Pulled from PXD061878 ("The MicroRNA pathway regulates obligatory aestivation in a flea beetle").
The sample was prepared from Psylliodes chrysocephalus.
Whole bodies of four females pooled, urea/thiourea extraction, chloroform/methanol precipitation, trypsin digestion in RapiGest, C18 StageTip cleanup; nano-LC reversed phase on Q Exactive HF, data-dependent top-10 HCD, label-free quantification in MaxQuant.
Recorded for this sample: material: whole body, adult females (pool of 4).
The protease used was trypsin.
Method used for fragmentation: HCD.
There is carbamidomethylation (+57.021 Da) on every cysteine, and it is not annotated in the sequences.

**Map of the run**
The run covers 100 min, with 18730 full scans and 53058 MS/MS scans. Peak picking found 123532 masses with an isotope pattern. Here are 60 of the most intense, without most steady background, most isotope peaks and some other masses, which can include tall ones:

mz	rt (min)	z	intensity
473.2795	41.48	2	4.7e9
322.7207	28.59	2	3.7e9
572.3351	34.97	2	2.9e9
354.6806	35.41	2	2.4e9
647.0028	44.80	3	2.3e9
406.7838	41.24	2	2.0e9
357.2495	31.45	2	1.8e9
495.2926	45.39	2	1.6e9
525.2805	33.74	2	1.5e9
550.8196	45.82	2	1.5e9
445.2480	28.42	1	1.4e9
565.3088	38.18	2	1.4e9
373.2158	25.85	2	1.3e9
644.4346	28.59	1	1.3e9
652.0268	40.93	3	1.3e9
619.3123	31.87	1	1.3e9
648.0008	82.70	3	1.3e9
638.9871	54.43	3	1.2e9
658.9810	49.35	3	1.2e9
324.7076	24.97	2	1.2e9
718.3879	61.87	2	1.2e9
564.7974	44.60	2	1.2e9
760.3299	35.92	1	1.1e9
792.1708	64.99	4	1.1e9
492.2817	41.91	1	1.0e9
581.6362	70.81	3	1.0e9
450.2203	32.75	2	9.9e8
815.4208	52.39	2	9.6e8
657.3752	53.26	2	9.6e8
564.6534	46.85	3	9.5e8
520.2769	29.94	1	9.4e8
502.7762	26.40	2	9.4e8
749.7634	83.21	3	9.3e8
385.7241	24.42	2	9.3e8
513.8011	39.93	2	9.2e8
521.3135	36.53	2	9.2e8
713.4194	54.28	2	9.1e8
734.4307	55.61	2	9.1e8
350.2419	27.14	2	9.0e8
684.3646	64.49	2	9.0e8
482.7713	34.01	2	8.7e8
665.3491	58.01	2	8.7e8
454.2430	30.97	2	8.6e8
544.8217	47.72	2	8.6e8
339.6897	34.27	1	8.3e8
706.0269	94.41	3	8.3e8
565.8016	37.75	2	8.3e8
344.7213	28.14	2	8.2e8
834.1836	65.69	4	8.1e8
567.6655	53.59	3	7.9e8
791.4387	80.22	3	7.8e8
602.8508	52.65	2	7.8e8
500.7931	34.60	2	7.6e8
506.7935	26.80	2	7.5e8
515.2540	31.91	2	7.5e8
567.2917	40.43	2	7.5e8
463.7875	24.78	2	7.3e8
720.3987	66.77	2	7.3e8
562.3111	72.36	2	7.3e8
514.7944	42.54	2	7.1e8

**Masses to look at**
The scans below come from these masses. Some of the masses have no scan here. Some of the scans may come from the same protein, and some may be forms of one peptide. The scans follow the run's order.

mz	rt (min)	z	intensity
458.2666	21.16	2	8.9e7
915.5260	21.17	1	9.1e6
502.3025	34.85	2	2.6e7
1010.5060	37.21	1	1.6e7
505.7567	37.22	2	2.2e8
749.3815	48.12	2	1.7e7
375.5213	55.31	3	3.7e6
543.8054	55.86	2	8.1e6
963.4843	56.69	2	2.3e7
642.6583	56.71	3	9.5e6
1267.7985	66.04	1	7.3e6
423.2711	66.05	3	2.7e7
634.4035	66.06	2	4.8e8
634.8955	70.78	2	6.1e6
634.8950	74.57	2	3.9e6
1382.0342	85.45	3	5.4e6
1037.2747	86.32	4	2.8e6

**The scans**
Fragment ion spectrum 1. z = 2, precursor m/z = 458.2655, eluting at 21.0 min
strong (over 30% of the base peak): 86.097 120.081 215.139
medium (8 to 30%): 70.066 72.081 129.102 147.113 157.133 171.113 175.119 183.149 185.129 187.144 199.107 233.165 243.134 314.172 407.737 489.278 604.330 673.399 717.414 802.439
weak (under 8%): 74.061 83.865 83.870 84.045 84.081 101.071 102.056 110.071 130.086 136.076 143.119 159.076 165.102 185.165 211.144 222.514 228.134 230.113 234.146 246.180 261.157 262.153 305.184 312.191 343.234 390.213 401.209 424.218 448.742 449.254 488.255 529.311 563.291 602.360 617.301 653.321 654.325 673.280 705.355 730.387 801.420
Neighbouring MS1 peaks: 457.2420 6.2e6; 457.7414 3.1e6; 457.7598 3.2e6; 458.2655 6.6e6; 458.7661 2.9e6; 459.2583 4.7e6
Matches:
- IEALVQSR	very high
Fragment matches:
  72.081 imm V
  84.045 imm E-18
  86.097 imm L/I
  101.071 imm Q
  102.056 imm E
  157.133 int AL-28
  175.119 y1
  185.129 int AL
  215.139 a2
  228.134 int VQ
  243.134 b2
  262.153 y2
  314.172 b3
  390.213 y3
  489.278 y4
  602.360 y5
  673.399 y6
  802.439 y7

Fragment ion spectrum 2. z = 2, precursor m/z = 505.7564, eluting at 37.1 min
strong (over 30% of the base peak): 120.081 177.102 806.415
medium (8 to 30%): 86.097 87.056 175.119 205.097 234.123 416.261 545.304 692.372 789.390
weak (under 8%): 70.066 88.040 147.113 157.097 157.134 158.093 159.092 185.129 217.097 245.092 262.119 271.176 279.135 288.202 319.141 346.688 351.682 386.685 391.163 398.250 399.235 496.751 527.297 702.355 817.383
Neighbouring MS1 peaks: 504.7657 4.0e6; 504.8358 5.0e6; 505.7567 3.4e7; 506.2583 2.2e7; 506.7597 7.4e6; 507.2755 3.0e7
Matches:
- GFNFEQIR	very high
Fragment matches:
  86.097 imm L/I
  87.056 imm N
  120.081 imm F
  158.093 y1-17
  175.119 y1
  177.102 a2
  205.097 b2
  234.123 int FN-28
  262.119 int FN
  271.176 y2-17
  288.202 y2
  319.141 b3
  346.688 y5^2
  391.163 int NFE
  398.250 y3-18
  399.235 y3-17
  416.261 y3
  496.751 precursor-18^2
  527.297 y4-18
  545.304 y4
  692.372 y5
  789.390 y6-17
  806.415 y6

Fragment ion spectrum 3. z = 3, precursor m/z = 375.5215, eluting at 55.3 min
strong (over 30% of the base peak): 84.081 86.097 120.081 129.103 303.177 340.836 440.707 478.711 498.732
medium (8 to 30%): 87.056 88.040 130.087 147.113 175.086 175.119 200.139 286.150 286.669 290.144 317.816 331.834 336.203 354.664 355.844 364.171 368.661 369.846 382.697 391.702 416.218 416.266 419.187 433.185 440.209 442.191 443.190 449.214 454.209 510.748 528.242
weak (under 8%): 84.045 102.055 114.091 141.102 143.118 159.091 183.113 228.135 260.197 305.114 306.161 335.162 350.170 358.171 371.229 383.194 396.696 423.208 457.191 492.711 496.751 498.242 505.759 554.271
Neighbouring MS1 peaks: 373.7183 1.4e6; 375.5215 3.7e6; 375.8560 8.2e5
Matches:
- NLDLIEELK, carrying a calcium ion in place of two protons (+37.947 Da) at an undetermined site	high
Fragment matches:
  84.045 imm E-18
  84.081 imm K-17
  86.097 imm L/I
  87.056 a1
  88.040 imm D
  102.055 imm E
  129.103 y1-18
  130.087 y1-17
  147.113 y1
  200.139 a2
  228.135 b2
  260.197 y2
  335.162 y5^2
  369.846 precursor-17^3
  371.229 y3-18
  382.697 y6-18^2
  383.194 y6-17^2
  391.702 y6^2
  440.209 y7-18^2
  440.707 y7-17^2
  449.214 y7^2
  496.751 y8-18^2
  505.759 y8^2

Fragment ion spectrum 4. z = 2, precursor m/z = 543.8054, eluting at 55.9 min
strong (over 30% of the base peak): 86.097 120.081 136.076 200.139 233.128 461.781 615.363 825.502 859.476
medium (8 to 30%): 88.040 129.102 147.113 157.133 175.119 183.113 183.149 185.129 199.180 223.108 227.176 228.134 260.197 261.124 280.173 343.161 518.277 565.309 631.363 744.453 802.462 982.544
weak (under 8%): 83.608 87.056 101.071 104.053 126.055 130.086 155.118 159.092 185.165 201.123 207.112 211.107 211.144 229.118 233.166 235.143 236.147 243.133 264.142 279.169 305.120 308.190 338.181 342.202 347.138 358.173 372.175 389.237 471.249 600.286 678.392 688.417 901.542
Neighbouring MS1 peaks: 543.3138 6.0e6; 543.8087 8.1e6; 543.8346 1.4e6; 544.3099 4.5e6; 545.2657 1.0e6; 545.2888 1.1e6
Compared with scan 3, the neutral mass is about 37.95 Da lighter. The peaks in common include scan 3's b2, y1 and y2.
Matches:
- NLDLIEELK	very high
Fragment matches:
  86.097 imm L/I
  87.056 a1
  88.040 imm D
  129.102 y1-18
  130.086 y1-17
  147.113 y1
  200.139 a2
  211.107 b2-17
  228.134 b2
  260.197 y2
  342.202 int LDL
  343.161 b3
  372.175 int IEE
  389.237 y3
  518.277 y4
  631.363 y5
  744.453 y6
  859.476 y7

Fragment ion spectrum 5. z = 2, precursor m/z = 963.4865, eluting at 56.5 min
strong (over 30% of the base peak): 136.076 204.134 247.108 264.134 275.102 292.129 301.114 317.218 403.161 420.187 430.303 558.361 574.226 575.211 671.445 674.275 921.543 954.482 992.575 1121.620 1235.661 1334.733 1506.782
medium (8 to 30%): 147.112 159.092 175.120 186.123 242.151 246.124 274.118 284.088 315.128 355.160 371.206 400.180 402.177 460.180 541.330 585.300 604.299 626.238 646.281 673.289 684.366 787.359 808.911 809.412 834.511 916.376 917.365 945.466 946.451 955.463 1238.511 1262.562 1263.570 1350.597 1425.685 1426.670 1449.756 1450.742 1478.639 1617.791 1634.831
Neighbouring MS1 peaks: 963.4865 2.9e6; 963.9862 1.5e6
Matches:
- QYQGDVNEASYIQLLGK	very high
Fragment matches:
  136.076 imm Y
  147.112 y1
  186.123 y2-18
  204.134 y2
  242.151 int IQ
  264.134 a2
  274.118 b2-18
  275.102 b2-17
  292.129 b2
  301.114 int QGD
  315.128 int NEA
  317.218 y3
  400.180 int QGDV
  402.177 b3-18
  403.161 b3-17
  420.187 b3
  430.303 y4
  460.180 b4-17
  541.330 y5-17
  558.361 y5
  574.226 b5-18
  575.211 b5-17
  671.445 y6
  673.289 b6-18
  674.275 b6-17
  808.911 y15-18^2
  809.412 y15-17^2
  834.511 y7
  916.376 b8-18
  917.365 b8-17
  921.543 y8
  954.482 precursor-18^2
  992.575 y9
  1121.620 y10
  1235.661 y11
  1334.733 y12
  1350.597 b12-18
  1449.756 y13
  1506.782 y14
  1634.831 y15

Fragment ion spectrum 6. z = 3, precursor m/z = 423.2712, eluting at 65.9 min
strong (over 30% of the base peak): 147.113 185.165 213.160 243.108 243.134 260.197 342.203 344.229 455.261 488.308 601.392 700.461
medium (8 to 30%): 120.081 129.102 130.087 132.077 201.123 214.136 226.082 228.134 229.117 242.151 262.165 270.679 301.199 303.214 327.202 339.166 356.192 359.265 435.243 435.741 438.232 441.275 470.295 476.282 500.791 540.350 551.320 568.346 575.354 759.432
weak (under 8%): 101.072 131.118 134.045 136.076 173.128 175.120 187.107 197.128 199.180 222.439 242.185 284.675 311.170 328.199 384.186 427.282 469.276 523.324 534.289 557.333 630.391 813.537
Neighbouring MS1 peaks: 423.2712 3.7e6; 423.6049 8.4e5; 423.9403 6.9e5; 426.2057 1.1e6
Matches:
- VLNQIVLEVLK	very high
Fragment matches:
  101.072 imm Q
  129.102 y1-18
  130.087 y1-17
  147.113 y1
  185.165 a2
  201.123 int EV-28
  213.160 b2
  228.134 int LN
  229.117 int EV
  242.151 int QI
  242.185 y2-18
  243.108 int NQ
  243.134 int LE
  260.197 y2
  301.199 y5^2
  327.202 b3
  342.203 int VLE
  356.192 int LNQ
  359.265 y3
  438.232 b4-17
  455.261 b4
  469.276 int LNQI
  470.295 y4-18
  488.308 y4
  540.350 a5
  551.320 b5-17
  568.346 b5
  601.392 y5
  700.461 y6
  813.537 y7

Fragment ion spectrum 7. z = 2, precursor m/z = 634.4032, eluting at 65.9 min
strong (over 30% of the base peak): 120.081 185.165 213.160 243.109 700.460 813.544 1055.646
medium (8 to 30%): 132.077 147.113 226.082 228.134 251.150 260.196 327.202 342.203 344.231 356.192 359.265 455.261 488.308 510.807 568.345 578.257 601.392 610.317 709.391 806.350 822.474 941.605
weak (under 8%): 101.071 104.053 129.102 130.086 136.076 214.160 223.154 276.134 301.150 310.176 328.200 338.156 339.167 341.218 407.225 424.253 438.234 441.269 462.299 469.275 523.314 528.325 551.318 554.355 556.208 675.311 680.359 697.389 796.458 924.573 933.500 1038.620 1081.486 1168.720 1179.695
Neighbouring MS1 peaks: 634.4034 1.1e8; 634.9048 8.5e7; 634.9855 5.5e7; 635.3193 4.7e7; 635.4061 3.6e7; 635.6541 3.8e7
Same neutral mass as scan 6, in a different charge state and at about the same time. The peaks in common include scan 6's b5, y1, y2, y3, y4, y5, y6 and y7.
Matches:
- VLNQIVLEVLK	very high
Fragment matches:
  101.071 imm Q
  129.102 y1-18
  130.086 y1-17
  147.113 y1
  185.165 a2
  213.160 b2
  228.134 int LN
  243.109 int NQ
  260.196 y2
  310.176 b3-17
  327.202 b3
  341.218 int QIV
  342.203 int VLE
  356.192 int LNQ
  359.265 y3
  438.234 b4-17
  441.269 int VLEV
  455.261 b4
  462.299 y8-18^2
  469.275 int LNQI
  488.308 y4
  528.325 y9^2
  551.318 b5-17
  568.345 b5
  601.392 y5
  700.460 y6
  813.544 y7
  924.573 y8-17
  941.605 y8
  1038.620 y9-17
  1055.646 y9
  1168.720 y10

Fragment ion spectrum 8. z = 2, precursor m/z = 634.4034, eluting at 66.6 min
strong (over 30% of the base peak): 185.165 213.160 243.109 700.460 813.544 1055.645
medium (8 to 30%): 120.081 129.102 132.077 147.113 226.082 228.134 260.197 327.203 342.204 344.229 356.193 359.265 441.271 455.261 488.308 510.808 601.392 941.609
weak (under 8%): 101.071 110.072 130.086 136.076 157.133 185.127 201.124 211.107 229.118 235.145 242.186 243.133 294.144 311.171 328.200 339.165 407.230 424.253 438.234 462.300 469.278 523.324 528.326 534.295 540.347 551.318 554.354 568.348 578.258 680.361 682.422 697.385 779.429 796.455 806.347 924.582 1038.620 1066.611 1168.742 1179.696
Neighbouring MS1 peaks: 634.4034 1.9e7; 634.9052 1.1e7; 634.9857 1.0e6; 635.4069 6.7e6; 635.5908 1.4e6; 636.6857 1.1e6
The same precursor as scan 7. The peaks in common include scan 7's y3, y4, y5, y6, y7, y8, y9 and y9^2.
Matches:
- VLNQIVLEVLK	very high
Fragment matches:
  101.071 imm Q
  129.102 y1-18
  130.086 y1-17
  147.113 y1
  185.165 a2
  201.124 int EV-28
  211.107 int EV-18
  213.160 b2
  228.134 int LN
  229.118 int EV
  242.186 y2-18
  243.109 int NQ
  243.133 int LE
  260.197 y2
  327.203 b3
  342.204 int VLE
  356.193 int LNQ
  359.265 y3
  438.234 b4-17
  441.271 int VLEV
  455.261 b4
  462.300 y8-18^2
  469.278 int LNQI
  488.308 y4
  528.326 y9^2
  540.347 a5
  551.318 b5-17
  568.348 b5
  601.392 y5
  700.460 y6
  813.544 y7
  924.582 y8-17
  941.609 y8
  1038.620 y9-17
  1055.645 y9

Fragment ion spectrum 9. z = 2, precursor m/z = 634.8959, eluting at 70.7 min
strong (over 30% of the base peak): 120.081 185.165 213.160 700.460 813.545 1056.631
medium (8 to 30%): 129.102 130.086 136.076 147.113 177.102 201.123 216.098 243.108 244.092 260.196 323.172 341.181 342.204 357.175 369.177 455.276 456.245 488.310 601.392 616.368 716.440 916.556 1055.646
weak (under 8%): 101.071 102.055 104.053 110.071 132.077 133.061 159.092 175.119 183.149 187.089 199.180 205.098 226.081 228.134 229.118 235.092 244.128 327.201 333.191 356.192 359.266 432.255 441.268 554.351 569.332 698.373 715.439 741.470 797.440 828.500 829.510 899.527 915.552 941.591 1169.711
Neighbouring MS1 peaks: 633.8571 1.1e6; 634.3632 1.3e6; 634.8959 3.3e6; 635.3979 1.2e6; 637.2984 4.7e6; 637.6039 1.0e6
Compared with scan 8, the neutral mass is about 0.98 Da heavier. Recurring here: that scan's b2, y1, y2, y3, y4, y5, y6 and y7. Moved by the same mass: scan 8's b4 to 456.245, b5 to 569.332, y9 to 1056.631.
Matches:
- VLN(deam)QIVLEVLK	moderate
- VLNQ(deam)IVLEVLK	very low
The fragments leave the site open.
Fragment matches (best match):
  101.071 imm Q
  102.055 imm E
  129.102 y1-18
  130.086 y1-17
  147.113 y1
  185.165 a2
  201.123 int LN(deam)-28
  213.160 b2
  216.098 int N(deam)Q-28
  229.118 int LN(deam)
  244.092 int N(deam)Q
  260.196 y2
  342.204 int VLE
  357.175 int LN(deam)Q
  359.266 y3
  441.268 int VLEV
  456.245 b4
  488.310 y4
  569.332 b5
  601.392 y5
  700.460 y6
  813.545 y7
  1056.631 y9
  1169.711 y10

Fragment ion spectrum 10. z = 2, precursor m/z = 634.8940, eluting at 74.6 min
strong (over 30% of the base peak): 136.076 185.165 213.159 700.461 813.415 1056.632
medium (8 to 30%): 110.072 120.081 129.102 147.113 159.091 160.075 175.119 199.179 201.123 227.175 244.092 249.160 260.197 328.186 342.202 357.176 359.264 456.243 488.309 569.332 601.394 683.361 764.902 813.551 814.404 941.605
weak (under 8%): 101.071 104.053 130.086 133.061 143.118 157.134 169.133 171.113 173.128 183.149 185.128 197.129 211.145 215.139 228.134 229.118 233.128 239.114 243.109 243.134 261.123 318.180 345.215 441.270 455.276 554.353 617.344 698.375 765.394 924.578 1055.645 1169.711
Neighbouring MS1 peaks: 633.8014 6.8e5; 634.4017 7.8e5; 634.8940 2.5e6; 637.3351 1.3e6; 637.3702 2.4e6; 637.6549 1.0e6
Relative to scan 8, this peptide measures about 0.98 Da heavier. Shared peaks include scan 8's y1, y2, y3, y4, y5, y6, y7 and y8. Moved by the same mass: that scan's b3 to 328.186, b4 to 456.243, b5 to 569.332, y9 to 1056.632.
Matches:
- VLN(deam)QIVLEVLK	very high
Fragment matches:
  101.071 imm Q
  129.102 y1-18
  130.086 y1-17
  147.113 y1
  185.165 a2
  201.123 int LN(deam)-28
  213.159 b2
  215.139 int LE-28
  229.118 int LN(deam)
  243.134 int LE
  244.092 int N(deam)Q
  260.197 y2
  328.186 b3
  342.202 int VLE
  357.176 int LN(deam)Q
  359.264 y3
  441.270 int VLEV
  456.243 b4
  488.309 y4
  569.332 b5
  601.394 y5
  700.461 y6
  813.551 y7
  924.578 y8-17
  941.605 y8
  1056.632 y9
  1169.711 y10

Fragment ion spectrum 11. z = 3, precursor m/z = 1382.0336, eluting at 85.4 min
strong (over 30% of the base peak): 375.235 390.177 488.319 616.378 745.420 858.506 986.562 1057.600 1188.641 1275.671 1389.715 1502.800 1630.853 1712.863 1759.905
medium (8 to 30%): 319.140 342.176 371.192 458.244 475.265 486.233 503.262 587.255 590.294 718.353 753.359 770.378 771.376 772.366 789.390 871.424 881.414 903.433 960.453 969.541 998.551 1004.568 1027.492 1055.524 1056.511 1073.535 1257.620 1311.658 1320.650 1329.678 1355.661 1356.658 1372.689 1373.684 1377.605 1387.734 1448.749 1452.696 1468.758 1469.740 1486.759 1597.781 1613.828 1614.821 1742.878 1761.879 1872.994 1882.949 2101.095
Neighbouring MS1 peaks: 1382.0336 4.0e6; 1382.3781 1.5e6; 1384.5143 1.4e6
Matches:
- GFNALSQANGLSNVIQSNNLNNIEQLNSMAQLEQIISR at M+1	low
- GFNALSQANGLSNVIQSNN(deam)LNNIEQLNSMAQLEQIISR	very low
- GFNALSQANGLSNVIQSN(deam)NLNNIEQLNSMAQLEQIISR	very low
- GFNALSQANGLSNVIQSNNLN(deam)NIEQLNSMAQLEQIISR	very low
The 1 Da shift has two readings: isotope or deamidation.
Fragment matches (best match):
  319.140 b3
  342.176 int NNL
  371.192 int IEQ
  375.235 y3
  390.177 b4
  475.265 a5
  486.233 b5-17
  488.319 y4
  503.262 b5
  590.294 b6
  616.378 y5
  718.353 b7
  745.420 y6
  771.376 b8-18
  772.366 b8-17
  789.390 b8
  858.506 y7
  903.433 b9
  960.453 b10
  969.541 y8-17
  986.562 y8
  1055.524 b11-18
  1056.511 b11-17
  1057.600 y9
  1073.535 b11
  1188.641 y10
  1275.671 y11
  1320.650 y23-17^2
  1355.661 b14-18
  1356.658 b14-17
  1372.689 y12-17
  1373.684 b14
  1389.715 y12
  1468.758 b15-18
  1469.740 b15-17
  1486.759 b15
  1502.800 y13
  1613.828 y14-17
  1614.821 b16
  1630.853 y14
  1742.878 y15-17
  1759.905 y15
  1872.994 y16

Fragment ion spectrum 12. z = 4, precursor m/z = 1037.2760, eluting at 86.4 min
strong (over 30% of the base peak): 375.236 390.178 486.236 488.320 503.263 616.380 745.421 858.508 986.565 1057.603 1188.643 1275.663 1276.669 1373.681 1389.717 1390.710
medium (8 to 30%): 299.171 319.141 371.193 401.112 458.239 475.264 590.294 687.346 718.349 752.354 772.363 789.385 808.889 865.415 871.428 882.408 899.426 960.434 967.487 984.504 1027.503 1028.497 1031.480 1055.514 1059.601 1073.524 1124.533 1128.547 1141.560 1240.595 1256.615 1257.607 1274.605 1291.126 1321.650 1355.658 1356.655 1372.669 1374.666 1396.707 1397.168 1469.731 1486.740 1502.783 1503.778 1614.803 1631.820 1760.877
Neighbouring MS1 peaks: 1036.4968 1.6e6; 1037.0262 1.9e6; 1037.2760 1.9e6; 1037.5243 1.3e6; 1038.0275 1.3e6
Matches:
- GFNALSQANGLSNVIQSNNLNNIEQLN(deam)SMAQLEQIISR at M+2	very low
- GFNALSQANGLSNVIQSNN(deam)LNNIEQLNSMAQLEQIISR at M+2	very low
- GFNALSQANGLSNVIQSNNLNN(deam)IEQLNSMAQLEQIISR at M+2	very low
- GFNALSQANGLSNVIQSNNLN(deam)NIEQLNSMAQLEQIISR at M+2	very low
Fragment matches (best match):
  299.171 int NAL
  319.141 b3
  371.193 int IEQ
  375.236 y3
  390.178 b4
  475.264 a5
  486.236 b5-17
  488.320 y4
  503.263 b5
  590.294 b6
  616.380 y5
  687.346 y12-17^2
  718.349 b7
  745.421 y6
  772.363 b8-17
  789.385 b8
  858.508 y7
  986.565 y8
  1055.514 b11-18
  1057.603 y9
  1073.524 b11
  1188.643 y10
  1256.615 b13-18
  1257.607 b13-17
  1274.605 b13
  1275.663 y11
  1276.669 y11 isotope
  1355.658 b14-18
  1356.655 b14-17
  1372.669 y12-18
  1373.681 b14
  1390.710 y12
  1469.731 b15-17
  1503.778 y13
  1614.803 b16
  1631.820 y14
  1760.877 y15

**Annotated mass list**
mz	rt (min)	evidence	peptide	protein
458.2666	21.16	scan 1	IEALVQSR	Uncharacterized protein (A0A9P0CFR6)
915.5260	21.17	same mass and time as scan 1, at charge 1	IEALVQSR	Uncharacterized protein (A0A9P0CFR6)
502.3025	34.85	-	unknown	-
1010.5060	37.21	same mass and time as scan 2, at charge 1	GFNFEQIR	Uncharacterized protein (A0A9P0CFR6)
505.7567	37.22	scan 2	GFNFEQIR	Uncharacterized protein (A0A9P0CFR6)
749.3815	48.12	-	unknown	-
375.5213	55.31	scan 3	NLDLIEELK + a calcium ion in place of two protons (+37.947 Da) (site open)	Uncharacterized protein (A0A9P0CFR6)
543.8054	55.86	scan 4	NLDLIEELK	Uncharacterized protein (A0A9P0CFR6)
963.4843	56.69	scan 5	QYQGDVNEASYIQLLGK	Uncharacterized protein (A0A9P0CFR6)
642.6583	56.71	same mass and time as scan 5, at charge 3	QYQGDVNEASYIQLLGK	Uncharacterized protein (A0A9P0CFR6)
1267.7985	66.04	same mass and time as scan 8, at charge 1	VLNQIVLEVLK	Uncharacterized protein (A0A9P0CFR6)
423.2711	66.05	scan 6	VLNQIVLEVLK	Uncharacterized protein (A0A9P0CFR6)
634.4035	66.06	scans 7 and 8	VLNQIVLEVLK	Uncharacterized protein (A0A9P0CFR6)
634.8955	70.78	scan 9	VLN(deam)QIVLEVLK (site uncertain)	Uncharacterized protein (A0A9P0CFR6)
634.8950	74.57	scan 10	VLN(deam)QIVLEVLK	Uncharacterized protein (A0A9P0CFR6)
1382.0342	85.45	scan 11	GFNALSQANGLSNVIQSNNLNNIEQLNSMAQLEQIISR at M+1 (uncertain)	Uncharacterized protein (A0A9P0CFR6)
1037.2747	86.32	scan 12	GFNALSQANGLSNVIQSNNLNNIEQLN(deam)SMAQLEQIISR at M+2 (only a guess)	Uncharacterized protein (A0A9P0CFR6), if the peptide is right

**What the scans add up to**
- Scans 1, 2, 3, 4, 5, 6, 7, 8, 9, 10 and 11: 6 peptides of Uncharacterized protein (PSYICH_LOCUS1829, A0A9P0CFR6). These scans cover residues 103-193 of its 554 residues. Scan 12 may belong here too.